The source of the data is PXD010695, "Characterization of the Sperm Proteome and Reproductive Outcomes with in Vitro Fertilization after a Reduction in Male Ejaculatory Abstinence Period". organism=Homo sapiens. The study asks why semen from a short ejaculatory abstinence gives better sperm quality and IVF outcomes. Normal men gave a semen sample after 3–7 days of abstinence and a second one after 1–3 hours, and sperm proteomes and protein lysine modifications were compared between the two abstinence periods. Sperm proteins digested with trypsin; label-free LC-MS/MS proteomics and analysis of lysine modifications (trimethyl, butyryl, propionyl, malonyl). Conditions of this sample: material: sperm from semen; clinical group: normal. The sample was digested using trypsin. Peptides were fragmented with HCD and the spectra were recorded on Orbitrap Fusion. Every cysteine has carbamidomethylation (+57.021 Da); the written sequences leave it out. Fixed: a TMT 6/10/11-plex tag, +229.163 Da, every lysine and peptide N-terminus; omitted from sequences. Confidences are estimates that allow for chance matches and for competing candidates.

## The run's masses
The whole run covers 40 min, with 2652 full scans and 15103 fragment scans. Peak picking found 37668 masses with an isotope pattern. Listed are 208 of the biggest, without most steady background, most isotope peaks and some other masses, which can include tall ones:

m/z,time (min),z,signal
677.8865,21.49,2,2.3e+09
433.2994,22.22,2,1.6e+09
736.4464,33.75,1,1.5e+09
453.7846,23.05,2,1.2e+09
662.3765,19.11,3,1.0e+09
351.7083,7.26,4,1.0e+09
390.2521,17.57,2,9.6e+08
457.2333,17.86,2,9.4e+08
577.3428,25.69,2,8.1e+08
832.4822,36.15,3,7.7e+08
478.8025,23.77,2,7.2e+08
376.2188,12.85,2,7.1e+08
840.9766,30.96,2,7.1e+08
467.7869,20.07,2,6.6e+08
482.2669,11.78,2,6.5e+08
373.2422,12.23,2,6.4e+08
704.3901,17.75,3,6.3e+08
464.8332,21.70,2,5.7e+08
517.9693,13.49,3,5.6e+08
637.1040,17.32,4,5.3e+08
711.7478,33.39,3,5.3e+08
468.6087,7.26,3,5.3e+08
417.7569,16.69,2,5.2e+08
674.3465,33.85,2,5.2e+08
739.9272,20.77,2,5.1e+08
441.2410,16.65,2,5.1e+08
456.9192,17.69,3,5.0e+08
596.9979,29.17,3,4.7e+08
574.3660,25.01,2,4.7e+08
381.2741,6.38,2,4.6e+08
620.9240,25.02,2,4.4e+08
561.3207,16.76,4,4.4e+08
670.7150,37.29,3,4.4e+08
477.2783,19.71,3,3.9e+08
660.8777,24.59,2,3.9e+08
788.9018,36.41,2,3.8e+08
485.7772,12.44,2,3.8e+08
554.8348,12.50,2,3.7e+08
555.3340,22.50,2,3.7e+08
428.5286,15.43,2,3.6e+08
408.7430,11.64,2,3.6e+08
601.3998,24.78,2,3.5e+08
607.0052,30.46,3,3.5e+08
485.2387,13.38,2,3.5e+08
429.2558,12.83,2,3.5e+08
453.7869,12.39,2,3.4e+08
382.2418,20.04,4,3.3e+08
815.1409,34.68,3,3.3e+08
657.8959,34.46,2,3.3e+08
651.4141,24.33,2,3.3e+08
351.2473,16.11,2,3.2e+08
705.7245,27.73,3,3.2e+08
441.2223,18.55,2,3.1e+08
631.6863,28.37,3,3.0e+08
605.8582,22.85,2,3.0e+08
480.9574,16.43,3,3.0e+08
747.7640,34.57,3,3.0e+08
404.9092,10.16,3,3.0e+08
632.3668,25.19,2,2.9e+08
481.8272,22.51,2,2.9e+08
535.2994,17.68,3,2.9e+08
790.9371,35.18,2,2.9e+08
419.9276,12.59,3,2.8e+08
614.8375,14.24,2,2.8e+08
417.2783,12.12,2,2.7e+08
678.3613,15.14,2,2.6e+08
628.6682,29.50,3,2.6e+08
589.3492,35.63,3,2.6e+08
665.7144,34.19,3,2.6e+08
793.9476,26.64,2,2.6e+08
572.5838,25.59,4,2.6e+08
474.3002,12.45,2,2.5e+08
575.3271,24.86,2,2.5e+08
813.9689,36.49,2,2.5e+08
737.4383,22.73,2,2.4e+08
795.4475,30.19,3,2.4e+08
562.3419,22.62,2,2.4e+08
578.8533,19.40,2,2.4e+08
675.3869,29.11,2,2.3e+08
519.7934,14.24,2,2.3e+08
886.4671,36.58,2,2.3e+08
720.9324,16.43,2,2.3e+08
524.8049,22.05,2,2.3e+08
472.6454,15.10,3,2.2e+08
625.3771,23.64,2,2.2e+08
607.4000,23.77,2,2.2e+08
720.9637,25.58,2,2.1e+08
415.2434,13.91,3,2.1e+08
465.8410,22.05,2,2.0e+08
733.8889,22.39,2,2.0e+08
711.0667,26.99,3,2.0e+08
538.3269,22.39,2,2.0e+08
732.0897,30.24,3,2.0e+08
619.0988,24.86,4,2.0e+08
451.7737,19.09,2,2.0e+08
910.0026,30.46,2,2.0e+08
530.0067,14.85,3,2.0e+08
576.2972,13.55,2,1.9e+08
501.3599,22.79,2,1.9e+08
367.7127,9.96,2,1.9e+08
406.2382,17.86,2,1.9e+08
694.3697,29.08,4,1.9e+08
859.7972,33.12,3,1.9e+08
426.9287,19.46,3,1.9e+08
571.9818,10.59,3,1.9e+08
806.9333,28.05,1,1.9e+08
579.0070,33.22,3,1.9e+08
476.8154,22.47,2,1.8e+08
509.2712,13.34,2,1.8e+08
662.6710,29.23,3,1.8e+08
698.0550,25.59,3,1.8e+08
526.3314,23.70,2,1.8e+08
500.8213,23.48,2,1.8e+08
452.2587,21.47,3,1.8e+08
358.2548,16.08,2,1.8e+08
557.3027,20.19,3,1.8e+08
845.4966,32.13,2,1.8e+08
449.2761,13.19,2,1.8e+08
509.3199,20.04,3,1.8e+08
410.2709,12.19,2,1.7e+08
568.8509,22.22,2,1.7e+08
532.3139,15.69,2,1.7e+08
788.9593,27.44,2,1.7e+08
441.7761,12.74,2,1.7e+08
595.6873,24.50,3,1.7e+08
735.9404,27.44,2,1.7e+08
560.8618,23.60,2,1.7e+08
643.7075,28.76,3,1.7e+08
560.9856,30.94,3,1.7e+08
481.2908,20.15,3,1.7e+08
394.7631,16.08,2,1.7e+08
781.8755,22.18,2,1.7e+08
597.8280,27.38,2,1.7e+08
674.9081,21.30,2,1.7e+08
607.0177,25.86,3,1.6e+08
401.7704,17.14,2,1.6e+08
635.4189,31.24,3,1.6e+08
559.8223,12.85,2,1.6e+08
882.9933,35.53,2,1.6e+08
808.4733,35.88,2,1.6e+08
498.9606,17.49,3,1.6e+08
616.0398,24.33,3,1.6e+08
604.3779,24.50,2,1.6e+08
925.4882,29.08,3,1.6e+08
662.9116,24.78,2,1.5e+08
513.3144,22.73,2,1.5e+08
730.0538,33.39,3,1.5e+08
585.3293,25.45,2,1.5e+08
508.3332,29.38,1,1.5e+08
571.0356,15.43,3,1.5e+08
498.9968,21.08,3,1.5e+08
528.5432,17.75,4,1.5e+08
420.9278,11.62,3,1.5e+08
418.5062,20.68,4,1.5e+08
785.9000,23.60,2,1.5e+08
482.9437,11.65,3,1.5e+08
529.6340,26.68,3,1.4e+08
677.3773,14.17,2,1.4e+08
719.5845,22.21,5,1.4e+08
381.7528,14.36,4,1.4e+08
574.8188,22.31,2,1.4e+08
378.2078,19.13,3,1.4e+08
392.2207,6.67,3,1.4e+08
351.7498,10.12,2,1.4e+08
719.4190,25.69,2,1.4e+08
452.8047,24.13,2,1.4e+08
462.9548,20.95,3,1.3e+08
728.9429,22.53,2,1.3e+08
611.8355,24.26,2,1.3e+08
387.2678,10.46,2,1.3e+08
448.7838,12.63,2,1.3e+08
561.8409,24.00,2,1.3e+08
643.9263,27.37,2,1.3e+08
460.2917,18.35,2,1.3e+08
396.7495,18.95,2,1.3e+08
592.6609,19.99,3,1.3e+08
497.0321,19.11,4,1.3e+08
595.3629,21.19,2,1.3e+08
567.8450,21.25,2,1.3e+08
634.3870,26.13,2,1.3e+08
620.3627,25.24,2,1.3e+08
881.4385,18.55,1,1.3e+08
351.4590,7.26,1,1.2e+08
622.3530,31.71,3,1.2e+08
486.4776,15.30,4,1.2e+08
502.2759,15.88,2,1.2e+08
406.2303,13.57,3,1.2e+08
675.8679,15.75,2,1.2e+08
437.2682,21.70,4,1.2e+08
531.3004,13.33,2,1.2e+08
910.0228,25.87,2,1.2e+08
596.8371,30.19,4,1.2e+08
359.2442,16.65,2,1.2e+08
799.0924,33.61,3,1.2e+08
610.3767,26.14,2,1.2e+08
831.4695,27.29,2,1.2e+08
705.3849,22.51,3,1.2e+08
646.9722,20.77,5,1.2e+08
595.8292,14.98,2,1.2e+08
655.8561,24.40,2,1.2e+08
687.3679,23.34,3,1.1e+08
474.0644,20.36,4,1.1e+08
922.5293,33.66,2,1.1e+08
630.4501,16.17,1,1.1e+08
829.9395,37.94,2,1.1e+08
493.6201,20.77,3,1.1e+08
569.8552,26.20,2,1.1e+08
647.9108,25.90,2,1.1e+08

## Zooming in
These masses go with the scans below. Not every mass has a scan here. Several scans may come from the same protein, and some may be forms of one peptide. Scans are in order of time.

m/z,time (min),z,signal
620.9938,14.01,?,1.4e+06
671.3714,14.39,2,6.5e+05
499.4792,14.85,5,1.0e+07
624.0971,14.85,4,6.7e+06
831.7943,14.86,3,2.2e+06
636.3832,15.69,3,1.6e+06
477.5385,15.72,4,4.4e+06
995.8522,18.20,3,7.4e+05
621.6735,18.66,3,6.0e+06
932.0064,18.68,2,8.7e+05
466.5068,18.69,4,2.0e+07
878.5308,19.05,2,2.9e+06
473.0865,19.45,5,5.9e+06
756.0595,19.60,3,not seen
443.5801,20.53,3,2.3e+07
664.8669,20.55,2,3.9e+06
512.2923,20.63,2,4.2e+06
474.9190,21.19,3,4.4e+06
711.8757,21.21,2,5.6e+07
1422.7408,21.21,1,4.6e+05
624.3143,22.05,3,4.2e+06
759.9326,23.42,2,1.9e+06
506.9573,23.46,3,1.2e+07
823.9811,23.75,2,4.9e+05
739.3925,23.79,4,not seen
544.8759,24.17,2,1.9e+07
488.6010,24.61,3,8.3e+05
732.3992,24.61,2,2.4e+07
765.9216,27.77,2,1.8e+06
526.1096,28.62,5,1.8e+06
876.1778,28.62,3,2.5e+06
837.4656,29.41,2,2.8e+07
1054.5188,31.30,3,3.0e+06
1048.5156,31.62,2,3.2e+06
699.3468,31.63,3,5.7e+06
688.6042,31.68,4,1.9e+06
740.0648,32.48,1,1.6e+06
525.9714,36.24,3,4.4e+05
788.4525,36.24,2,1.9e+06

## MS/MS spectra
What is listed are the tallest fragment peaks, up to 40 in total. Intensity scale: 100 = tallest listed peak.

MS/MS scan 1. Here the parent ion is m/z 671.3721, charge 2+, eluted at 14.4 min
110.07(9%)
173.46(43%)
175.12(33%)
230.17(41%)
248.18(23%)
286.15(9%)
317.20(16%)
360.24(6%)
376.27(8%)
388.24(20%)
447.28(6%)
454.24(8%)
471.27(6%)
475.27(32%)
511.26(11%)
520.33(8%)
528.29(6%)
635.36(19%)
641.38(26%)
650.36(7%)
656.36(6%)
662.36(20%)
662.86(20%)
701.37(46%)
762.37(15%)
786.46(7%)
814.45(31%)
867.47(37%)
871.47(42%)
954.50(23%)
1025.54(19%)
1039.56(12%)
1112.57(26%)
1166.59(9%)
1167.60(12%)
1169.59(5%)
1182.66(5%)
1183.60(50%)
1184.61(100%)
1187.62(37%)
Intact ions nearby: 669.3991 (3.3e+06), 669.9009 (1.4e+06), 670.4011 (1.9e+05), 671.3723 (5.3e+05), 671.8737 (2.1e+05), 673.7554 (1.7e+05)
Peak identities: y1 = 175.12, y4 = 471.27, y5 = 528.29, y6 = 641.38, y8 = 867.47, y9 = 954.50, y10 = 1025.54, b1 = 317.20, b2 = 388.24, b3 = 475.27, b5 = 701.37, b6 = 814.45, b7 = 871.47, b9 = 1039.56, y2-NH3 = 286.15, y4-NH3 = 454.24, y5-NH3 = 511.26, a2 = 360.24, a3 = 447.28, a6 = 786.46, prec-H2O²⁺ = 662.36, prec-NH3²⁺ = 662.86, whole tag = 230.17
Possible peptides:
* SASPELGPAQR (firm, 99%)
Protein: 4'-phosphopantetheine phosphatase (PANK4, Q9NVE7)

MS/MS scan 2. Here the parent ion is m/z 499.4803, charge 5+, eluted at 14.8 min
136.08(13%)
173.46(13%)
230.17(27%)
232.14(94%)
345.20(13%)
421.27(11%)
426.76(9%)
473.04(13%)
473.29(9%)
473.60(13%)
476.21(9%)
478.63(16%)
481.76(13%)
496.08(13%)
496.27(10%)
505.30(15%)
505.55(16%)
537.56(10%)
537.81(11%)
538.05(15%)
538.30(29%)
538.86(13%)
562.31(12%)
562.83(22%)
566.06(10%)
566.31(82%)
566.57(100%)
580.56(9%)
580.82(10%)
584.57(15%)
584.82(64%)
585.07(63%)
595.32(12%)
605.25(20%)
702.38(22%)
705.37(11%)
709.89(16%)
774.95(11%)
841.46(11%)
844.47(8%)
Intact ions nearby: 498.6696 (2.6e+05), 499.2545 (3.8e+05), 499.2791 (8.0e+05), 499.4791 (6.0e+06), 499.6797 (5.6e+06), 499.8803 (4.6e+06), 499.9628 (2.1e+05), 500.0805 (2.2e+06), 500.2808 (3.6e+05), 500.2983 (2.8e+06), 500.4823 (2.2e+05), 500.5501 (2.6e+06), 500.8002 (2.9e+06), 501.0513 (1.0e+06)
Peak identities: y2 = 232.14, y4 = 476.21, y5 = 605.25, y6²⁺ = 481.76, y7²⁺ = 538.30, y8²⁺ = 595.32, y10²⁺ = 705.37, b1 = 345.20, b8²⁺ = 709.89, b8³⁺ = 473.60, b3-NH3²⁺ = 421.27, b6-NH3²⁺ = 562.83, prec-NH3⁵⁺ = 496.08, immonium Y = 136.08, whole tag = 230.17
Possible peptides:
* DKRPEGYNLKEEDGR (firm, 98%)
Protein: Serine/threonine-protein phosphatase 2A 55 kDa regulatory subunit B alpha isoform (PPP2R2A, P63151)

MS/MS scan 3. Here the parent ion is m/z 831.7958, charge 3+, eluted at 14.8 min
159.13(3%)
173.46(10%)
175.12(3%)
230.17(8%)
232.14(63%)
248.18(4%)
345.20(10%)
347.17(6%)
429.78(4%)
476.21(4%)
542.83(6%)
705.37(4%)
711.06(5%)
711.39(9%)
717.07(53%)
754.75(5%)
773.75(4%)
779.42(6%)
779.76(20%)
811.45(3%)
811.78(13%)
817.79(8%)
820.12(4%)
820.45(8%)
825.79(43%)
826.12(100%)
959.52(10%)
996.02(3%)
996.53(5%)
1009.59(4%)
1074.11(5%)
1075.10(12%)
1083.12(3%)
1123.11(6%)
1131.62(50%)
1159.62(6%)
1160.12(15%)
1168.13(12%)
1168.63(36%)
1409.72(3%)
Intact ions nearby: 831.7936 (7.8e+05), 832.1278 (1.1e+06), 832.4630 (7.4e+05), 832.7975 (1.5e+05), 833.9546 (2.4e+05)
Same neutral mass as scan 2, in a different charge state and at about the same time. The peaks in common include that scan's b1, y2, y4 and y10²⁺.
Peak identities: y1 = 175.12, y2 = 232.14, y3 = 347.17, y4 = 476.21, y10 = 1409.72, y10²⁺ = 705.37, y14²⁺ = 1075.10, y14³⁺ = 717.07, b1 = 345.20, b3²⁺ = 429.78, b5²⁺ = 542.83, b11²⁺ = 1009.59, b12²⁺ = 1074.11, b13²⁺ = 1131.62, b13-NH3²⁺ = 1123.11, prec-H2O³⁺ = 825.79, prec-NH3³⁺ = 826.12, whole tag = 230.17
Possible peptides:
* DKRPEGYNLKEEDGR (firm, 99%)
Protein: Serine/threonine-protein phosphatase 2A 55 kDa regulatory subunit B alpha isoform (PPP2R2A, P63151)

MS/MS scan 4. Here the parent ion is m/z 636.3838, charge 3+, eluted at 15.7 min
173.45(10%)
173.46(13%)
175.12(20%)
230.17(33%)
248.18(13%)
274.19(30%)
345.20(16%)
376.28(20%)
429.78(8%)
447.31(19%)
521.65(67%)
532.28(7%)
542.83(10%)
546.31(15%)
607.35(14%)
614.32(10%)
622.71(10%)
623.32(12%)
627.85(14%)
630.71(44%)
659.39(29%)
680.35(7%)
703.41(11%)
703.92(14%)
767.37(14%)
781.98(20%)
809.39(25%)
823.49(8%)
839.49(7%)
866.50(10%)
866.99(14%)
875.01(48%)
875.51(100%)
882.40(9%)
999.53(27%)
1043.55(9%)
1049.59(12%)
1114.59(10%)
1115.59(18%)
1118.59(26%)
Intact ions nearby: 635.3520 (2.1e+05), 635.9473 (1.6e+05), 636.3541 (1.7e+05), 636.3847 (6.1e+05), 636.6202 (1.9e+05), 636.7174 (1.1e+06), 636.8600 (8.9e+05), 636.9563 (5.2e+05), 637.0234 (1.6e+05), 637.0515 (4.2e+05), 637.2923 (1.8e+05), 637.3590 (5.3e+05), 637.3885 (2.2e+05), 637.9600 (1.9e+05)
Compared with scan 3, this peptide measures about 586.24 Da lighter. The peaks in common include scan 3's b1, b3²⁺ and b5²⁺. Shifted by that mass, divided by the ion's charge: scan 3's y10 to 823.49 (y5 here), y14²⁺ to 781.98 (y9²⁺ here), y14³⁺ to 521.65 (y9³⁺ here).
Peak identities: y1 = 376.28, y5 = 823.49, y7 = 1049.59, y9²⁺ = 781.98, y9³⁺ = 521.65, b1 = 345.20, b3²⁺ = 429.78, b5²⁺ = 542.83, prec-NH3³⁺ = 630.71, whole tag = 230.17
Possible peptides:
* DKRPEGYNLK (good, 90%)
Protein: Serine/threonine-protein phosphatase 2A 55 kDa regulatory subunit B alpha isoform (PPP2R2A, P63151) (or a close relative)

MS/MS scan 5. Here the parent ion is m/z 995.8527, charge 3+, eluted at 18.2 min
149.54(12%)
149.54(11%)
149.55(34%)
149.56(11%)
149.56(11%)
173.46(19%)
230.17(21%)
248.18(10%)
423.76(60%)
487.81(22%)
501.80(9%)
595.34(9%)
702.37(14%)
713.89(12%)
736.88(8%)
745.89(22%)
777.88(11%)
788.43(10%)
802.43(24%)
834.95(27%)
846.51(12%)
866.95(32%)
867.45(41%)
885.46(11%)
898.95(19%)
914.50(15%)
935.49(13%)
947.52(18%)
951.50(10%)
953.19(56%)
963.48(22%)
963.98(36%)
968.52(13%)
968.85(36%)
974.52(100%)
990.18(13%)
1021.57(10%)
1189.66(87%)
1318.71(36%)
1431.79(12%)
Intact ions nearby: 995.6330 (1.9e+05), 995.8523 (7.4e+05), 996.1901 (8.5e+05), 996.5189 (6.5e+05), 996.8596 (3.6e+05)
Peak identities: y7 = 1021.57, y9 = 1189.66, y9²⁺ = 595.34, y10 = 1318.71, y11 = 1431.79, b4 = 846.51, b4²⁺ = 423.76, b6²⁺ = 501.80, b11²⁺ = 777.88, b13²⁺ = 898.95, prec-CH4SO³⁺ = 974.52, prec-NH3³⁺ = 990.18, whole tag = 230.17
Possible peptides:
* SGKDGVM[+15.9949]GM[+15.9949]NSIEPAKETTTNV (good, 90%)
Protein: Solute carrier family 2, facilitated glucose transporter member 14 (SLC2A14, Q8TDB8)

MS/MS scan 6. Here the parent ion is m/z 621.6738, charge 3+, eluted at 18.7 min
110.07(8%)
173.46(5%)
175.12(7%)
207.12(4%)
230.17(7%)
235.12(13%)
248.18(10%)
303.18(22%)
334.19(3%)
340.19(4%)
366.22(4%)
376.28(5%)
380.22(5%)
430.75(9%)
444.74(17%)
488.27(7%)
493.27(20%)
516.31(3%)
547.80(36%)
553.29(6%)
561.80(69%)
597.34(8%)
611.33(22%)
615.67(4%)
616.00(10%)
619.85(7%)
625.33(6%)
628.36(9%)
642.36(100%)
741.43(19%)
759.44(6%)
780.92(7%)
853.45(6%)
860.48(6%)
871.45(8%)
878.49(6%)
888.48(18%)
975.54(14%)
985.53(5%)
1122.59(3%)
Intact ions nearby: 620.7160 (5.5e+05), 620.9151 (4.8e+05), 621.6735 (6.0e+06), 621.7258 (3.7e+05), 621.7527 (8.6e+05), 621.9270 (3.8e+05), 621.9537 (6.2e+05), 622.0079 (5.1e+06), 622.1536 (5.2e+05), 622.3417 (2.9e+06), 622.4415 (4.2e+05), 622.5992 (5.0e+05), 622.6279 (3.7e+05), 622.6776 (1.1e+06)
Peak identities: y1 = 175.12, y2 = 303.18, y5 = 642.36, y6 = 741.43, y7 = 878.49, y8 = 975.54, y8²⁺ = 488.27, b4 = 759.44, b4²⁺ = 380.22, b5 = 888.48, b5²⁺ = 444.74, b6 = 985.53, b6²⁺ = 493.27, b7 = 1122.59, b7²⁺ = 561.80, b8²⁺ = 611.33, b11²⁺ = 780.92, y5-NH3 = 625.33, y7-H2O²⁺ = 430.75, b2-NH3 = 516.31, b5-NH3 = 871.45, b7-NH3²⁺ = 553.29, a5 = 860.48, prec-H2O³⁺ = 615.67, prec-NH3³⁺ = 616.00, PH-CO internal = 207.12, PH internal = 235.12, PHV internal = 334.19, PLE internal = 340.19, immonium H = 110.07, whole tag = 230.17
Possible peptides:
* RFPEEPHVPLEQR (firm, 99%)
Protein: 5'(3')-deoxyribonucleotidase, cytosolic type (NT5C, Q8TCD5)

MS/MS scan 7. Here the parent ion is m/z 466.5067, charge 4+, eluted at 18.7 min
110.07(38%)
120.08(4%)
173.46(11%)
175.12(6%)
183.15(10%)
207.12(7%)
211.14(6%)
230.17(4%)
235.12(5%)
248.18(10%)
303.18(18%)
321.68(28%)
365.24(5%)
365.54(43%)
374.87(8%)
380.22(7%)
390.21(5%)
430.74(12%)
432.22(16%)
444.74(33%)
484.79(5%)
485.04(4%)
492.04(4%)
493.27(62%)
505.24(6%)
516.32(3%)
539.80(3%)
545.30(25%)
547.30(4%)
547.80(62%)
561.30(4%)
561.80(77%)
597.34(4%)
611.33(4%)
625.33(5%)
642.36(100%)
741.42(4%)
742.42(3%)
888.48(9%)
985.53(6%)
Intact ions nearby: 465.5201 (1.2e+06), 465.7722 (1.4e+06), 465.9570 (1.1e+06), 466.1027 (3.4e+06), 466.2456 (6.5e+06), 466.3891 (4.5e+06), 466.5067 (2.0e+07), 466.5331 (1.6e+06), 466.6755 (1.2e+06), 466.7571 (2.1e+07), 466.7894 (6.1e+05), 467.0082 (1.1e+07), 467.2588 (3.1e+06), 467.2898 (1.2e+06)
Same neutral mass as scan 6, at another charge and at about the same time. Recurring here: scan 6's b6, b6²⁺, b7²⁺, b8²⁺, y1, y2, y5 and y6.
Peak identities: y1 = 175.12, y2 = 303.18, y3 = 432.22, y4 = 545.30, y5 = 642.36, y5²⁺ = 321.68, y6 = 741.42, b4²⁺ = 380.22, b5 = 888.48, b5²⁺ = 444.74, b6 = 985.53, b6²⁺ = 493.27, b7²⁺ = 561.80, b7³⁺ = 374.87, b8²⁺ = 611.33, y5-NH3 = 625.33, y7-H2O²⁺ = 430.74, b2-NH3 = 516.32, PL-CO internal = 183.15, PH-CO internal = 207.12, PL internal = 211.14, PH internal = 235.12, immonium H = 110.07, immonium F = 120.08, whole tag = 230.17
Possible peptides:
* RFPEEPHVPLEQR (firm, 99%)
Protein: 5'(3')-deoxyribonucleotidase, cytosolic type (NT5C, Q8TCD5)

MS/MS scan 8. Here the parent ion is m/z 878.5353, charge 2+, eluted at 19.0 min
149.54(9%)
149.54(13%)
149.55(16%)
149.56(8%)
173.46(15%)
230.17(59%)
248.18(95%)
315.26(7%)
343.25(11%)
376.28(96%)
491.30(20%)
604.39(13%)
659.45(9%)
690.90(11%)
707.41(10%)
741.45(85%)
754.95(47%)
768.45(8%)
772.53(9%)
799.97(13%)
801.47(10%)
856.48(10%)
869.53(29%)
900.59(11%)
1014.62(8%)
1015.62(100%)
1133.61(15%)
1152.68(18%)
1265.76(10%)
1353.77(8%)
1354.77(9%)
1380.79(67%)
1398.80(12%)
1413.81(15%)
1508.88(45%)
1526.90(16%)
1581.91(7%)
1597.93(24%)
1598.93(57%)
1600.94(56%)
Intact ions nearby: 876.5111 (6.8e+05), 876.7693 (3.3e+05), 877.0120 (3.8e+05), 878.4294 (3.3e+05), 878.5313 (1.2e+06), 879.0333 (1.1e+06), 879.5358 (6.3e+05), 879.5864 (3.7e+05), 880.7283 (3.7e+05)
Peak identities: y1 = 376.28, y2 = 491.30, y3 = 604.39, y4 = 741.45, y10 = 1413.81, y10²⁺ = 707.41, b1 = 343.25, b7 = 1015.62, b8 = 1152.68, b9 = 1265.76, b10 = 1380.79, b10²⁺ = 690.90, a1 = 315.26, prec-H2O²⁺ = 869.53, whole tag = 230.17
Possible peptides:
* IARALFNHIDK (fair, 70%)
Protein: RNA polymerase II-associated protein 3 (RPAP3, Q9H6T3), if the peptide is right

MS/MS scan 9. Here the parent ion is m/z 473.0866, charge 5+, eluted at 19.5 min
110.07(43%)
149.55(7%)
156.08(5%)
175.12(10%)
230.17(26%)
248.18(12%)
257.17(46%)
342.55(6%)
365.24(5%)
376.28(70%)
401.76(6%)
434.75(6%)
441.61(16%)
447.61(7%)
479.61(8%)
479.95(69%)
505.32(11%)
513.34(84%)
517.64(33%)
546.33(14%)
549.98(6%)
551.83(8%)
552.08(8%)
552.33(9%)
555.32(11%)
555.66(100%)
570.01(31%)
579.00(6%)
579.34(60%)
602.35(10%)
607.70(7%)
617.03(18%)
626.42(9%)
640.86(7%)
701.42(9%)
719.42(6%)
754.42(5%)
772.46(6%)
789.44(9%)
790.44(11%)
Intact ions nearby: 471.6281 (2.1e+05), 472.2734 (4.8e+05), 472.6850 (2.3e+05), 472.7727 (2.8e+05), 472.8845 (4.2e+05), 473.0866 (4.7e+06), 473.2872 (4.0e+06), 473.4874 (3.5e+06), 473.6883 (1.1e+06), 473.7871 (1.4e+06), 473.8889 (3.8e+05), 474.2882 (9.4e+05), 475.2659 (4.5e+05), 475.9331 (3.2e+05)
Peak identities: no assignments
Possible peptides: none found

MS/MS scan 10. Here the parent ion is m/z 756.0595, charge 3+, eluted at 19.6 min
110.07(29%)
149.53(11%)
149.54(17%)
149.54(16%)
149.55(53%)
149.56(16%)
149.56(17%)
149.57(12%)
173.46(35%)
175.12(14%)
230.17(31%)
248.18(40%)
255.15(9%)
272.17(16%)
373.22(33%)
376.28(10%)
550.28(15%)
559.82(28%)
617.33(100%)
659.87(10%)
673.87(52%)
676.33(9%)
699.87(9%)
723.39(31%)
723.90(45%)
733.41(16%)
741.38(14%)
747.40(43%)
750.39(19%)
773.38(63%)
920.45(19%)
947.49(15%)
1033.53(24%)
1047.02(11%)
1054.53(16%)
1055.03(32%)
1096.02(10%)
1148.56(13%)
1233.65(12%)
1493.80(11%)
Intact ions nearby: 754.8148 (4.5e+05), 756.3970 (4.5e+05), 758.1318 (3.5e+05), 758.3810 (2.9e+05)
Peak identities: y1 = 175.12, y2 = 272.17, y3 = 373.22, y6 = 676.33, y7 = 773.38, y8 = 920.45, y9 = 1033.53, y10 = 1148.56, b6²⁺ = 559.82, b7 = 1233.65, b7²⁺ = 617.33, b8²⁺ = 673.87, b9 = 1493.80, b9²⁺ = 747.40, b13²⁺ = 947.49, y2-NH3 = 255.15, prec-NH3³⁺ = 750.39, whole tag = 230.17
Possible peptides:
* KNSSQDDLFPTSDTPR (firm, 99%)
Protein: RNA polymerase II-associated protein 3 (RPAP3, Q9H6T3)

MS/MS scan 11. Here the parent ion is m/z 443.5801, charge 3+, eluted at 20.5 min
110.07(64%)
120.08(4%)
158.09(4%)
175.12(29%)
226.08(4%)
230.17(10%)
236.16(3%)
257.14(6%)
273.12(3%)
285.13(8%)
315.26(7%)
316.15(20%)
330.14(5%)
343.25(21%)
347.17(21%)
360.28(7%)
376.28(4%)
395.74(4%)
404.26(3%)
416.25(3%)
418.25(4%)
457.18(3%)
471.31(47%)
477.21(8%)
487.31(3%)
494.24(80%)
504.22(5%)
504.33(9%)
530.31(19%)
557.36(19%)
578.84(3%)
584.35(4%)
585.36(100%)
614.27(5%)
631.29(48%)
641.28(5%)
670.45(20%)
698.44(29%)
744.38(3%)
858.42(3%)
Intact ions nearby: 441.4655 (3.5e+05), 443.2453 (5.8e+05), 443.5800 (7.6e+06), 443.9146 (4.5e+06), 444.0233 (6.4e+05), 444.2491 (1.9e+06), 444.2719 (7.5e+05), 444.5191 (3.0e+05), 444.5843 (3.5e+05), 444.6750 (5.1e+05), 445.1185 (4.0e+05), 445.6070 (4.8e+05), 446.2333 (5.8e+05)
Peak identities: y1 = 175.12, y3 = 347.17, y4 = 494.24, y5 = 631.29, y5²⁺ = 316.15, y6 = 744.38, y7 = 858.42, b1 = 343.25, b2 = 471.31, b3 = 585.36, b4 = 698.44, b5²⁺ = 418.25, y1-NH3 = 158.09, y2-NH3 = 273.12, y3-NH3 = 330.14, y4-NH3 = 477.21, y5-NH3 = 614.27, a1 = 315.26, a3 = 557.36, a4 = 670.45, HF-CO internal = 257.14, HF internal = 285.13, HFGD internal = 457.18, immonium H = 110.07, immonium F = 120.08, whole tag = 230.17
Possible peptides:
* IQNIHFGDR (firm, 99%)
Protein: BPI fold-containing family A member 3 (BPIFA3, Q9BQP9)

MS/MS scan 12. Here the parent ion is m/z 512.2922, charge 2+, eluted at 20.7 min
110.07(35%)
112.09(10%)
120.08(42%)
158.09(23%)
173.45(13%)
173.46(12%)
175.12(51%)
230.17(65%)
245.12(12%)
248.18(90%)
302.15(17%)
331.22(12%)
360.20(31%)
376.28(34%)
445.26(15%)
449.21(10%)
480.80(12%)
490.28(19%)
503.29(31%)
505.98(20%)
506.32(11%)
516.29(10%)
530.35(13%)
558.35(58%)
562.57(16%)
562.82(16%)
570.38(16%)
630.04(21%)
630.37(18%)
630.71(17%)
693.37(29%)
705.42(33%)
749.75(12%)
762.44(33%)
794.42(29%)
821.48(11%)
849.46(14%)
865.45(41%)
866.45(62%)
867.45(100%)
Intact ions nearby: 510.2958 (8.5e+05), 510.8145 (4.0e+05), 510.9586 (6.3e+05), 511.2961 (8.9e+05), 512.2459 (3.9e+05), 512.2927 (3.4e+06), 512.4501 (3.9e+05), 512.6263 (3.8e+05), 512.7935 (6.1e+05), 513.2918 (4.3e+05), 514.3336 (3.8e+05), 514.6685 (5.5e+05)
Peak identities: y1 = 175.12, y7 = 693.37, b1 = 331.22, b3 = 445.26, b4 = 558.35, b5 = 705.42, b6 = 762.44, y1-NH3 = 158.09, y2-NH3 = 245.12, y3-NH3 = 302.15, y4-NH3 = 449.21, a4 = 530.35, prec-H2O²⁺ = 503.29, immonium R-NH3 = 112.09, immonium F = 120.08, whole tag = 230.17
Possible peptides:
* TGGLFGSR (firm, 99%)
Protein: Probable ATP-dependent RNA helicase DDX4 (DDX4, Q9NQI0)

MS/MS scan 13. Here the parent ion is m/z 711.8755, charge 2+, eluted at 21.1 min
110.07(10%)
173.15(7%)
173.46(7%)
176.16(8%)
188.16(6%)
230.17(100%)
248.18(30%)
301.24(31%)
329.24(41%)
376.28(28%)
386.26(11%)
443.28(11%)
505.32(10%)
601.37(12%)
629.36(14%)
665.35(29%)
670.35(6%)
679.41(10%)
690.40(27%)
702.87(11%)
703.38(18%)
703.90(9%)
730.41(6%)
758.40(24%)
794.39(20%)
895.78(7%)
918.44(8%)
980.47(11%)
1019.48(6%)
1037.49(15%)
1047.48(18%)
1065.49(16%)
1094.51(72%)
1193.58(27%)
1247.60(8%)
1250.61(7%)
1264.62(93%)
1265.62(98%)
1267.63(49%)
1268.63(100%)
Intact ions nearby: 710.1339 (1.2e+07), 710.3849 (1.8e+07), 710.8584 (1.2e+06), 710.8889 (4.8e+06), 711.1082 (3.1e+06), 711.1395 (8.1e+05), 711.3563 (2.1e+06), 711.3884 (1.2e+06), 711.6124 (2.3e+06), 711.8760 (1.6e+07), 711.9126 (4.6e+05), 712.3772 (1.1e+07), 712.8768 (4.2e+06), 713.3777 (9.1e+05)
Peak identities: y1 = 376.28, y2 = 505.32, y3 = 665.35, y4 = 794.39, y5 = 980.47, y6 = 1037.49, y7 = 1094.51, b1 = 329.24, b2 = 386.26, b3 = 443.28, b4 = 629.36, b5 = 758.40, b6 = 918.44, b7 = 1047.48, y6-H2O = 1019.48, a1 = 301.24, a4 = 601.37, a5 = 730.41, prec-H2O²⁺ = 702.87, whole tag = 230.17
Possible peptides:
* VGGWECEK (firm, 99%)
Protein: Prostate-specific antigen (KLK3, P07288) (or a close relative)

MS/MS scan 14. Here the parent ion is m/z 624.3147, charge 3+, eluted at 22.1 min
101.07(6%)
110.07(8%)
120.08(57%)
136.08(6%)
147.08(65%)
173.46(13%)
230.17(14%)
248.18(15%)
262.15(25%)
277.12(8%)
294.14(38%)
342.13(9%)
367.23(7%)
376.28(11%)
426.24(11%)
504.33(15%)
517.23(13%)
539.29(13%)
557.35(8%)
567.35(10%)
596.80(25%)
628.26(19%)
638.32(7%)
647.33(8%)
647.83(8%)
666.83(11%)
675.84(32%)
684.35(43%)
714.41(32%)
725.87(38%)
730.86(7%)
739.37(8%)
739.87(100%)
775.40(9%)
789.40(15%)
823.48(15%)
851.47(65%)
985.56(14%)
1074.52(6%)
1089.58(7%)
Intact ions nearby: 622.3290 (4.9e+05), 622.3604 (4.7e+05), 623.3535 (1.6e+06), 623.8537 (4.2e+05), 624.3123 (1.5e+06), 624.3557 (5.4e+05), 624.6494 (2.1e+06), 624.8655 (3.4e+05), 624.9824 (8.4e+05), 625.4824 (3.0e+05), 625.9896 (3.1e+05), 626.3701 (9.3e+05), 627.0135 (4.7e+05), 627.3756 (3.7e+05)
Peak identities: y1 = 147.08, y2 = 294.14, b1 = 367.23, b3 = 567.35, b4 = 714.41, b5 = 851.47, b5²⁺ = 426.24, b7²⁺ = 539.29, b8²⁺ = 596.80, b9²⁺ = 647.33, b10²⁺ = 675.84, b11²⁺ = 739.87, b12²⁺ = 789.40, y2-NH3 = 277.12, b9-H2O²⁺ = 638.32, b10-H2O²⁺ = 666.83, b11-H2O²⁺ = 730.86, a5 = 823.48, PED internal = 342.13, PEDTGQ internal = 628.26, immonium Q = 101.07, immonium H = 110.07, immonium F = 120.08, whole tag = 230.17, b9²⁺ iso1 = 647.83
Possible peptides:
* HSLFHPEDTGQVFQ (firm, 99%)
Protein: Prostate-specific antigen (KLK3, P07288)

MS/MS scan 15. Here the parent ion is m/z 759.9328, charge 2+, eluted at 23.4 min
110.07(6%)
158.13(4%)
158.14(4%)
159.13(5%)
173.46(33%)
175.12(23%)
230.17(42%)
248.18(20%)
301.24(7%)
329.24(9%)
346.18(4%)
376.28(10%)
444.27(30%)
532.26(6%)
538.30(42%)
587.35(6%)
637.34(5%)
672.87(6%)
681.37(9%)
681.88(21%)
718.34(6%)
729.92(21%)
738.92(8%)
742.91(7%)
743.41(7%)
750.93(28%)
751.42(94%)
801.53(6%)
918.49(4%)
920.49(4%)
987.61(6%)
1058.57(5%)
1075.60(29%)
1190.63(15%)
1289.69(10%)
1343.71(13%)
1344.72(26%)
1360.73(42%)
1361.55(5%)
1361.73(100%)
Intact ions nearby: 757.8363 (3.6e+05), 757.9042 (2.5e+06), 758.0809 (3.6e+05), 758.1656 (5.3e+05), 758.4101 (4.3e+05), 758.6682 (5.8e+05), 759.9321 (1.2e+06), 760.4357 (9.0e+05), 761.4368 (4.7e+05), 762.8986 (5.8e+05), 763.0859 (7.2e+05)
Peak identities: y1 = 175.12, y3 = 346.18, y4 = 532.26, y5 = 718.34, y6 = 1075.60, y6²⁺ = 538.30, y7 = 1190.63, b1 = 329.24, b2 = 444.27, b3 = 801.53, b4 = 987.61, b5²⁺ = 587.35, b7²⁺ = 672.87, y6-NH3 = 1058.57, a1 = 301.24, prec-H2O²⁺ = 750.93, prec-NH3²⁺ = 751.42, whole tag = 230.17
Possible peptides:
* VDKWWGNR (firm, 99%)
Protein: Large ribosomal subunit protein uL6 (RPL9, P32969)

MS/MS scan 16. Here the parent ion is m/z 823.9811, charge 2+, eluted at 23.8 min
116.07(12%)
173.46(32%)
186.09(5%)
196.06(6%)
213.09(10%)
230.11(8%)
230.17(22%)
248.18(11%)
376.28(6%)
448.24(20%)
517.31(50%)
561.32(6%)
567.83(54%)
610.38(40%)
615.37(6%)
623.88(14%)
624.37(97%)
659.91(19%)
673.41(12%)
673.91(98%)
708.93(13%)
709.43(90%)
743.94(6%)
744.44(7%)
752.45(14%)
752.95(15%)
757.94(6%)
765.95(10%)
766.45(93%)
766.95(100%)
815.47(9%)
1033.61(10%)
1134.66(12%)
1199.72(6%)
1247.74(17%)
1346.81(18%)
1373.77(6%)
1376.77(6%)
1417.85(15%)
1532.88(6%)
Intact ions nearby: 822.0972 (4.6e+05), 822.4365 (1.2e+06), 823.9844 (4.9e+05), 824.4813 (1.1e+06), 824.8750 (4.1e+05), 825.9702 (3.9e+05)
Peak identities: y1 = 116.07, y2 = 230.11, y9 = 1199.72, b1 = 448.24, b2 = 561.32, b4 = 1033.61, b5 = 1134.66, b5²⁺ = 567.83, b6 = 1247.74, b6²⁺ = 624.37, b7 = 1346.81, b7²⁺ = 673.91, b8 = 1417.85, b8²⁺ = 709.43, b9²⁺ = 766.45, y2-NH3 = 213.09, b6-H2O²⁺ = 615.37, b9-NH3²⁺ = 757.94, prec-NH3²⁺ = 815.47, AN internal = 186.09, whole tag = 230.17, b9²⁺ iso1 = 766.95
Possible peptides:
* W[+31.9898]IKDTIVANP (good, 90%)
Protein: Prostate-specific antigen (KLK3, P07288)

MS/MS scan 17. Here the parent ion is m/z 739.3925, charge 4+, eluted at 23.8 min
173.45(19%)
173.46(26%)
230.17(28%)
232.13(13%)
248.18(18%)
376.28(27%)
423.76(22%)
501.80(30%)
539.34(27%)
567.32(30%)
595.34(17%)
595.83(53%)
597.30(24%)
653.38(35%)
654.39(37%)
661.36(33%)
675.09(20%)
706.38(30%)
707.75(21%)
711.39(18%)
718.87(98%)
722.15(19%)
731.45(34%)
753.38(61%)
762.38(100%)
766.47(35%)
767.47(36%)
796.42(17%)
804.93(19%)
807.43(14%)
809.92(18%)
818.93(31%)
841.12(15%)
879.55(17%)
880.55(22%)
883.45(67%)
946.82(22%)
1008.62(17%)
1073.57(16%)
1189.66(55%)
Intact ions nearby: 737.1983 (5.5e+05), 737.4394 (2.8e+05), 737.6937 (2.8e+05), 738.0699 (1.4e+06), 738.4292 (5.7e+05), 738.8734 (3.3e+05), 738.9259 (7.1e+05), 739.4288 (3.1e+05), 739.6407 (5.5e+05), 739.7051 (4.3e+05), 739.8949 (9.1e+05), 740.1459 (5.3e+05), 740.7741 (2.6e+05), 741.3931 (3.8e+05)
Compared with scan 5, this peptide measures about 31.00 Da lighter. The peaks in common include that scan's b4²⁺, b6²⁺, y9 and y9²⁺. Shifted by that mass, divided by the ion's charge: that scan's b11²⁺ to 762.38, b13²⁺ to 883.45.
Peak identities: y2 = 232.13, y9 = 1189.66, y9²⁺ = 595.34, b4²⁺ = 423.76, b6²⁺ = 501.80, b7²⁺ = 567.32, b8²⁺ = 595.83, b9²⁺ = 661.36, b10²⁺ = 718.87, b11²⁺ = 762.38, b12²⁺ = 818.93, b13²⁺ = 883.45, b17³⁺ = 807.43, b18³⁺ = 841.12, b11-H2O²⁺ = 753.38, b12-H2O²⁺ = 809.92, whole tag = 230.17
Possible peptides:
* SGKDGVMGMN[+0.9840]SIEPAKETTTNV (firm, 98%)
Protein: Solute carrier family 2, facilitated glucose transporter member 14 (SLC2A14, Q8TDB8)

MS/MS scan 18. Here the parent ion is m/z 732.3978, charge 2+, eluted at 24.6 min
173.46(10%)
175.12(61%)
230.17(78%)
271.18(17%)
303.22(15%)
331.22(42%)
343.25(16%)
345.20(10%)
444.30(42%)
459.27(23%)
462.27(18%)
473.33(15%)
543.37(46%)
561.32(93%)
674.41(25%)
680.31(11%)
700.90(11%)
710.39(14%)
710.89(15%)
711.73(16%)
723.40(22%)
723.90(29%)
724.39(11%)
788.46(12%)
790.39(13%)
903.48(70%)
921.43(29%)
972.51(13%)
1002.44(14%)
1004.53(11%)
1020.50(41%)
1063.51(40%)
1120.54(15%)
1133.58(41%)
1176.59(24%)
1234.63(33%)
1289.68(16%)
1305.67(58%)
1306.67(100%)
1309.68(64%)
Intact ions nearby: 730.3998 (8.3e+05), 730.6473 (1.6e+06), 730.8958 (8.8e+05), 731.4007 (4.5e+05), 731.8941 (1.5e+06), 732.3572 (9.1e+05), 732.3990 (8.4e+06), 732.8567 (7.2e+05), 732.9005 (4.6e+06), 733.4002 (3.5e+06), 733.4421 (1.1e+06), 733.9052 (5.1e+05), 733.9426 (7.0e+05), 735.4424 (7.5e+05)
Peak identities: y1 = 175.12, y4 = 561.32, y6 = 790.39, y7 = 921.43, y8 = 1020.50, y9 = 1133.58, b1 = 331.22, b2 = 444.30, b3 = 543.37, b4 = 674.41, b5 = 788.46, b6 = 903.48, b7 = 1063.51, b8 = 1176.59, b9 = 1289.68, y2-NH3 = 271.18, a1 = 303.22, prec-H2O²⁺ = 723.40, whole tag = 230.17, prec-H2O²⁺ iso1 = 723.90
Possible peptides:
* TIVMNDCIIR (firm, 99%)
Protein: Dynactin subunit 5 (DCTN5, Q9BTE1)

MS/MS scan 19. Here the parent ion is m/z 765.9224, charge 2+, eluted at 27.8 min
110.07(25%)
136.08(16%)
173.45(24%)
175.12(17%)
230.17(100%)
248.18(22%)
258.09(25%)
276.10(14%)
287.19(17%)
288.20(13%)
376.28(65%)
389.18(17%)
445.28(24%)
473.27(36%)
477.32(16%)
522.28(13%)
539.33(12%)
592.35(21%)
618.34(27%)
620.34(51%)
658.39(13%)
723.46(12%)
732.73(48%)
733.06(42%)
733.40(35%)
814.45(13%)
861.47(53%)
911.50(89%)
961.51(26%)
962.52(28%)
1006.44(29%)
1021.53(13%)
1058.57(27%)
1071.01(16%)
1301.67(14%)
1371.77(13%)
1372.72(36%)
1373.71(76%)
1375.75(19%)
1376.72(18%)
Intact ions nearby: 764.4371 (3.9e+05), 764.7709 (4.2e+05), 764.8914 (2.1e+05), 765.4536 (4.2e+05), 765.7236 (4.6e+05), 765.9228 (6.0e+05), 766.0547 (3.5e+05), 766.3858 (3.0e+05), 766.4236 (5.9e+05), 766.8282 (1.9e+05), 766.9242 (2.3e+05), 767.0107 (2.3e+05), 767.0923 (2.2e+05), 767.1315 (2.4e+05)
Peak identities: y1 = 376.28, y2 = 477.32, y5 = 814.45, y6 = 911.50, y7 = 1058.57, b1 = 287.19, b2 = 473.27, b3 = 620.34, a2 = 445.28, a3 = 592.35, immonium Y = 136.08, whole tag = 230.17
Possible peptides:
* GWFPSSYTK (firm, 99%)
Protein: BAR/IMD domain-containing adapter protein 2-like 1 (BAIAP2L1, Q9UHR4)

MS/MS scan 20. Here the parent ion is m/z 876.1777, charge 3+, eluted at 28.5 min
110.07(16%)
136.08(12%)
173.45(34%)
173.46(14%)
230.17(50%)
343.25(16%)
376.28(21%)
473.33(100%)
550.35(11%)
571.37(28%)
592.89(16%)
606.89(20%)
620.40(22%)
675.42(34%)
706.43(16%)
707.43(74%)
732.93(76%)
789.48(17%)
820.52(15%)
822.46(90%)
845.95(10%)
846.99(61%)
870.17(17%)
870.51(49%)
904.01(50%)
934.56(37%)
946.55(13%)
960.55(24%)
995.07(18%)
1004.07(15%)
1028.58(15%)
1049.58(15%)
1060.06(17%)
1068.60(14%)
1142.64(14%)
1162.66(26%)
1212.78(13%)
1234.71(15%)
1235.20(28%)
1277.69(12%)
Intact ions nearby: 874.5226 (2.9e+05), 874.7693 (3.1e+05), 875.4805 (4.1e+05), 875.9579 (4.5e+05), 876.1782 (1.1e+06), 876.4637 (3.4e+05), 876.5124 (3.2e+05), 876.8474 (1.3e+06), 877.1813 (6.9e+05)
Peak identities: y1 = 376.28, y2 = 473.33, y3 = 620.40, y4 = 707.43, y5 = 820.52, y6 = 934.56, y7 = 1049.58, y8 = 1162.66, y9 = 1277.69, y14²⁺ = 1028.58, y16²⁺ = 1142.64, b1 = 343.25, b3 = 571.37, b6²⁺ = 550.35, b7 = 1212.78, b7²⁺ = 606.89, b8²⁺ = 675.42, b9²⁺ = 732.93, b10²⁺ = 789.48, b11²⁺ = 846.99, b12²⁺ = 904.01, b13²⁺ = 960.55, b14²⁺ = 1004.07, b14-H2O²⁺ = 995.07, b15-H2O²⁺ = 1068.60, prec-H2O³⁺ = 870.17, prec-NH3³⁺ = 870.51, immonium H = 110.07, whole tag = 230.17
Possible peptides:
* IIDKNGIHDLDNISFPK (firm, 99%)
Protein: Proteasome subunit beta type-2 (PSMB2, P49721)

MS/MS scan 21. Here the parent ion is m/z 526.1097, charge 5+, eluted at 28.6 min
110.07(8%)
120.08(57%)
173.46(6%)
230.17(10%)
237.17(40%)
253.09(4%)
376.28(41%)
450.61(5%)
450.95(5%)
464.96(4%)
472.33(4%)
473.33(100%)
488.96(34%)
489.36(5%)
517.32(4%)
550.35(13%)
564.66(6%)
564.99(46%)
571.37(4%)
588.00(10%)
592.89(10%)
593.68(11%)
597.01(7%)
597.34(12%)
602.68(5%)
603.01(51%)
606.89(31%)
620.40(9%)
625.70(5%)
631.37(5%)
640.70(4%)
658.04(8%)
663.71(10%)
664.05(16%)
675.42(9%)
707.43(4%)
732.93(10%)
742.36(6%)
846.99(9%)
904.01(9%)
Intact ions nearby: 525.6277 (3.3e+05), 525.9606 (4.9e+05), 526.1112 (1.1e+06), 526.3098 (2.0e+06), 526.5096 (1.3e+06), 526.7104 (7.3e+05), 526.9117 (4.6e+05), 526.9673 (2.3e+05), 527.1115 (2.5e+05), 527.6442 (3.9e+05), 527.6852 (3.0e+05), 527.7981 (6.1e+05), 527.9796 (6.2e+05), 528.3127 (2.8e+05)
Same neutral mass as scan 20, in a different charge state and at about the same time. The peaks in common include that scan's b8²⁺, b9²⁺, b11²⁺, b12²⁺, y1, y2, y3 and y4.
Peak identities: y1 = 376.28, y2 = 473.33, y2²⁺ = 237.17, y3 = 620.40, y4 = 707.43, b3 = 571.37, b6²⁺ = 550.35, b7²⁺ = 606.89, b8²⁺ = 675.42, b8³⁺ = 450.61, b9²⁺ = 732.93, b9³⁺ = 488.96, b11²⁺ = 846.99, b11³⁺ = 564.99, b12²⁺ = 904.01, b12³⁺ = 603.01, b13³⁺ = 640.70, HD internal = 253.09, immonium H = 110.07, immonium F = 120.08, whole tag = 230.17, b8³⁺ iso1 = 450.95
Possible peptides:
* IIDKNGIHDLDNISFPK (firm, 99%)
Protein: Proteasome subunit beta type-2 (PSMB2, P49721)

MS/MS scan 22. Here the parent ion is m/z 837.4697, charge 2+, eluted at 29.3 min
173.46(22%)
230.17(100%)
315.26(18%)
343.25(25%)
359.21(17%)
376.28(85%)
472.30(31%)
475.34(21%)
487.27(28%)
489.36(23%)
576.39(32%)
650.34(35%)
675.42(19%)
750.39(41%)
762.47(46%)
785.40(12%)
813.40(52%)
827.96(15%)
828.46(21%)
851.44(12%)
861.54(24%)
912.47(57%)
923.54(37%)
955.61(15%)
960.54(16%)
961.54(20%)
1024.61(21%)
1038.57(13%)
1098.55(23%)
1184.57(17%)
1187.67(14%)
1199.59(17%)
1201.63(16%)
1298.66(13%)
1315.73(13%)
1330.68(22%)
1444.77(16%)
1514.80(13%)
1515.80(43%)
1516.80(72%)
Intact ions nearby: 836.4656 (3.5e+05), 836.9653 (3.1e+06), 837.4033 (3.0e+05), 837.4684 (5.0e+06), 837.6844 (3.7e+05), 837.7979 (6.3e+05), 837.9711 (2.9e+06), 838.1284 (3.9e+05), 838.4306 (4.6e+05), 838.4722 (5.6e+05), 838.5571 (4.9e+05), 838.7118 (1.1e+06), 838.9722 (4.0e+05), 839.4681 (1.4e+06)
Peak identities: y1 = 376.28, y2 = 475.34, y3 = 576.39, y4 = 762.47, y5 = 861.54, y6 = 1024.61, y7 = 1187.67, y9 = 1315.73, b1 = 359.21, b3 = 487.27, b4 = 650.34, b5 = 813.40, b6 = 912.47, b7 = 1098.55, b8 = 1199.59, b9 = 1298.66, a5 = 785.40, prec-H2O²⁺ = 828.46, whole tag = 230.17
Possible peptides:
* EGAYYVWTVK (firm, 99%)
Protein: Spermatogenesis-associated protein 20 (SPATA20, Q8TB22)
Apparently also in the isolation window: IEYDTFGELK, 2+, precursor 836.96. Ions: b2 = 472.30, y2 = 489.36, y4 = 675.42, b4 = 750.39, b5 = 851.44, y6 = 923.54, y7 = 1038.57, b8 = 1184.57, y8 = 1201.63, y9 = 1330.68

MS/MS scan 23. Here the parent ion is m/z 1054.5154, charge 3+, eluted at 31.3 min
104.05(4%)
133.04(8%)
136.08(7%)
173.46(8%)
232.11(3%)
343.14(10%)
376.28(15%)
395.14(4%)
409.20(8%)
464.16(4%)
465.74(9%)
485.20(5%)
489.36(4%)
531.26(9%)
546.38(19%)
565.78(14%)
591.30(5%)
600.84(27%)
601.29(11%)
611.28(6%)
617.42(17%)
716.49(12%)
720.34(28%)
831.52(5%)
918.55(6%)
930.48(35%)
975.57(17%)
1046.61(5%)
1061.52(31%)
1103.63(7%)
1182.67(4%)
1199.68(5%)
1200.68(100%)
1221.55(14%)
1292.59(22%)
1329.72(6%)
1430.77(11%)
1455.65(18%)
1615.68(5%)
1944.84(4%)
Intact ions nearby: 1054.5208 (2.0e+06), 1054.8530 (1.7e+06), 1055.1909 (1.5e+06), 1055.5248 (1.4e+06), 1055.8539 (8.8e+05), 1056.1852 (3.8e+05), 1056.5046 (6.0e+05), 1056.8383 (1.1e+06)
Peak identities: no assignments
Possible peptides: unidentified

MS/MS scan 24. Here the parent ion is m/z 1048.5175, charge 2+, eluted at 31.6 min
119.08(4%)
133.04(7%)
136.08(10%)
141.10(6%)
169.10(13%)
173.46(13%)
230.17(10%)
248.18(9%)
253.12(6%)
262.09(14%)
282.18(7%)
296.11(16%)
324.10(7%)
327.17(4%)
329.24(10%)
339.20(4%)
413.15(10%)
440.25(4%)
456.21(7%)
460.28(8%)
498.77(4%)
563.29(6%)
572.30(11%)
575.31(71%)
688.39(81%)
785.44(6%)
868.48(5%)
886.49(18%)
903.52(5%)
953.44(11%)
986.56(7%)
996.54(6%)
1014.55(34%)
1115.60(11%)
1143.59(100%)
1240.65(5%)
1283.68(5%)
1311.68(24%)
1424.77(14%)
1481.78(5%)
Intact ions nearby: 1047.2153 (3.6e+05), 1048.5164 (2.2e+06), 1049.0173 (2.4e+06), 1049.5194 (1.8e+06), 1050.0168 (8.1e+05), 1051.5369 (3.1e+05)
Peak identities: y2 = 253.12, y3 = 413.15, y9 = 953.44, b1 = 329.24, b2 = 460.28, b3 = 575.31, b4 = 688.39, b5 = 785.44, b6 = 886.49, b7 = 1014.55, b8 = 1143.59, b9 = 1240.65, b10 = 1311.68, b11 = 1424.77, b12 = 1481.78, b6-H2O = 868.48, b7-H2O = 996.54, a7 = 986.56, a8 = 1115.60, a10 = 1283.68, PA-CO internal = 141.10, PA internal = 169.10, TC internal = 262.09, PAL internal = 282.18, CY-CO internal = 296.11, CY internal = 324.10, PTQ internal = 327.17, PALG internal = 339.20, LPTQ internal = 440.25, PTQE internal = 456.21, immonium C(cam) = 133.04, immonium Y = 136.08, whole tag = 230.17
Possible peptides:
* VMDLPTQEPALGTTCYA (firm, 99%)
Protein: Prostate-specific antigen (KLK3, P07288)

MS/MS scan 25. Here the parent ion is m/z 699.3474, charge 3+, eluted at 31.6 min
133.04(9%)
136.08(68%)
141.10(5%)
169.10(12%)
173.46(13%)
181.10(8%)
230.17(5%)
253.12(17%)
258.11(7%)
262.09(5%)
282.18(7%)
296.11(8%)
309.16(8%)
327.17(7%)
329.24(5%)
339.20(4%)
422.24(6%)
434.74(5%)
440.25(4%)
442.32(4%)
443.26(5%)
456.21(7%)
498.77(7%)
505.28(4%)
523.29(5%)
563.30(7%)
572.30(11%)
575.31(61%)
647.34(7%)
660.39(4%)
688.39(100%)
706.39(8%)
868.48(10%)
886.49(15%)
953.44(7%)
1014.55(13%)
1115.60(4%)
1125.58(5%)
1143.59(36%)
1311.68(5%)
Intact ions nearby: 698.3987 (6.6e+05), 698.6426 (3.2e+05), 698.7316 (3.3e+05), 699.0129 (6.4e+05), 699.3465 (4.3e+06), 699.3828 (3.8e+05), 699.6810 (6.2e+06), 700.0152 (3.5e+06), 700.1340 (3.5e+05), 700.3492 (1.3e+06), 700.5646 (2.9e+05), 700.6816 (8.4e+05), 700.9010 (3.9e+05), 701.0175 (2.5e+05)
Same neutral mass as scan 24, in a different charge state and at about the same time. Shared peaks include that scan's b3, b4, b6, b7, b8, b10, y2 and y9.
Peak identities: y2 = 253.12, y9 = 953.44, b1 = 329.24, b3 = 575.31, b4 = 688.39, b6 = 886.49, b7 = 1014.55, b8 = 1143.59, b10 = 1311.68, b6-H2O = 868.48, b8-H2O = 1125.58, a4 = 660.39, a8 = 1115.60, PA-CO internal = 141.10, PA internal = 169.10, QE internal = 258.11, TC internal = 262.09, PAL internal = 282.18, PTQ-H2O internal = 309.16, PTQ internal = 327.17, PALG internal = 339.20, LPTQ internal = 440.25, PTQE internal = 456.21, immonium C(cam) = 133.04, immonium Y = 136.08, whole tag = 230.17
Possible peptides:
* VMDLPTQEPALGTTCYA (firm, 99%)
Protein: Prostate-specific antigen (KLK3, P07288)

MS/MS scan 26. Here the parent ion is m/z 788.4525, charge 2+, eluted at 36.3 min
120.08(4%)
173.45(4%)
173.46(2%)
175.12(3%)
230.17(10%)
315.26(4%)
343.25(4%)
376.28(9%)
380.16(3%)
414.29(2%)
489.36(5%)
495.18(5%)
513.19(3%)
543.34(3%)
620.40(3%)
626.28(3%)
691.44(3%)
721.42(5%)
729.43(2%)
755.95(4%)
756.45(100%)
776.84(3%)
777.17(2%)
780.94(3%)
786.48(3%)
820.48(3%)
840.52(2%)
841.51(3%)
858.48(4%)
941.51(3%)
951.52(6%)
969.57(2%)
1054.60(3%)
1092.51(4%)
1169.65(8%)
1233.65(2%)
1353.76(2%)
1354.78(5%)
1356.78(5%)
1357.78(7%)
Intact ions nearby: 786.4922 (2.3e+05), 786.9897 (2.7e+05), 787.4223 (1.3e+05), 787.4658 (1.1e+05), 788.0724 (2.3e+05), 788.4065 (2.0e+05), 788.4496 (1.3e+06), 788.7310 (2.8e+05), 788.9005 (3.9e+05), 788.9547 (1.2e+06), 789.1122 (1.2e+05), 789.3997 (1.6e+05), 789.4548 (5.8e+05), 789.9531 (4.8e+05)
Peak identities: y1 = 175.12, y11 = 1233.65, b1 = 343.25, b2 = 414.29, b3 = 543.34, b5 = 729.43, b6 = 858.48, y9-CH4SO = 969.57, y11-CH4SO = 1169.65, b7-CH4SO = 941.51, b8-CH4SO = 1054.60, a1 = 315.26, prec-CH4SO²⁺ = 756.45, whole tag = 230.17
Possible peptides:
* IAESVEM[+15.9949]LILGR (good, 90%)
Protein: Solute carrier family 2, facilitated glucose transporter member 14 (SLC2A14, Q8TDB8)

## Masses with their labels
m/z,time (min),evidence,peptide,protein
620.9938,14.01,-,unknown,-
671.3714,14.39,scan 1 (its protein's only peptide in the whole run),SASPELGPAQR,PANK4 (rests on one peptide)
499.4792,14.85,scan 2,DKRPEGYNLKEEDGR,PPP2R2A
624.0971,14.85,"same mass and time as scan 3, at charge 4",DKRPEGYNLKEEDGR,PPP2R2A
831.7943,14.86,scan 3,DKRPEGYNLKEEDGR,PPP2R2A
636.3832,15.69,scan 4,DKRPEGYNLK,PPP2R2A (or a close relative)
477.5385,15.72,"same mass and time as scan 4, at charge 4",DKRPEGYNLK,PPP2R2A (or a close relative)
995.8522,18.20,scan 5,SGKDGVM[+15.9949]GM[+15.9949]NSIEPAKETTTNV,SLC2A14
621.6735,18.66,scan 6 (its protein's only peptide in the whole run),RFPEEPHVPLEQR,NT5C (rests on one peptide)
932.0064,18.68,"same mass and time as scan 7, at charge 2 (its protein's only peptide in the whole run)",RFPEEPHVPLEQR,NT5C (rests on one peptide)
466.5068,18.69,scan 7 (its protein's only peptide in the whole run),RFPEEPHVPLEQR,NT5C (rests on one peptide)
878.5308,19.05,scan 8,IARALFNHIDK (uncertain),"RPAP3, if the peptide is right"
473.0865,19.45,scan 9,unknown,-
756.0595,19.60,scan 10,KNSSQDDLFPTSDTPR,RPAP3
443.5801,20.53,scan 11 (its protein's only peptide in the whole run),IQNIHFGDR,BPIFA3 (rests on one peptide)
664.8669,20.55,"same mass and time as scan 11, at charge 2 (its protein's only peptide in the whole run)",IQNIHFGDR,BPIFA3 (rests on one peptide)
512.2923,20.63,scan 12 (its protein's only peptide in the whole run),TGGLFGSR,DDX4 (rests on one peptide)
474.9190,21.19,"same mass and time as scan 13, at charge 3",VGGWECEK,KLK3 (or a close relative)
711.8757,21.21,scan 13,VGGWECEK,KLK3 (or a close relative)
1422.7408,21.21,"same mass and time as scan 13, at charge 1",VGGWECEK,KLK3 (or a close relative)
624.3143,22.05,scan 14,HSLFHPEDTGQVFQ,KLK3
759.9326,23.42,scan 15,VDKWWGNR,RPL9
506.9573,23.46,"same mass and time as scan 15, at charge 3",VDKWWGNR,RPL9
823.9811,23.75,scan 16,W[+31.9898]IKDTIVANP,KLK3
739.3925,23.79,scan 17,SGKDGVMGMN[+0.9840]SIEPAKETTTNV,SLC2A14
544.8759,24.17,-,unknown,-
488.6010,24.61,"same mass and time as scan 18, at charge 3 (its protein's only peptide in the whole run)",TIVMNDCIIR,DCTN5 (rests on one peptide)
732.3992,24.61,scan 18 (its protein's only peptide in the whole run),TIVMNDCIIR,DCTN5 (rests on one peptide)
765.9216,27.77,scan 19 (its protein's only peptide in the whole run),GWFPSSYTK,BAIAP2L1 (rests on one peptide)
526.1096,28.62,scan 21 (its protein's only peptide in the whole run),IIDKNGIHDLDNISFPK,PSMB2 (rests on one peptide)
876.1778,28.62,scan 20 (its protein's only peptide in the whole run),IIDKNGIHDLDNISFPK,PSMB2 (rests on one peptide)
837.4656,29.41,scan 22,EGAYYVWTVK,SPATA20
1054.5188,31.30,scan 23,unknown,-
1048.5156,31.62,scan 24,VMDLPTQEPALGTTCYA,KLK3
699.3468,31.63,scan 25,VMDLPTQEPALGTTCYA,KLK3
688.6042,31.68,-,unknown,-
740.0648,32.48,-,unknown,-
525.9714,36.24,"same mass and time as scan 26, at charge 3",IAESVEM[+15.9949]LILGR,SLC2A14
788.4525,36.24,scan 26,IAESVEM[+15.9949]LILGR,SLC2A14

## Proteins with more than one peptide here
- Scans 2, 3 and 4: 2 peptides of Serine/threonine-protein phosphatase 2A 55 kDa regulatory subunit B alpha isoform (PPP2R2A, P63151). These scans cover residues 128-142 of its 447 residues. 1 of the peptides could also come from a close relative.
- Scans 5, 17 and 26: 2 peptides of Solute carrier family 2, facilitated glucose transporter member 14 (SLC2A14, Q8TDB8). These scans cover residues 137-148 and 499-520 of its 520 residues.
- Scans 13, 14, 16, 24 and 25: 4 peptides of Prostate-specific antigen (KLK3, P07288). These scans cover residues 26-33, 78-91, 138-154 and 252-261 of its 261 residues. 1 of the peptides could also come from a close relative.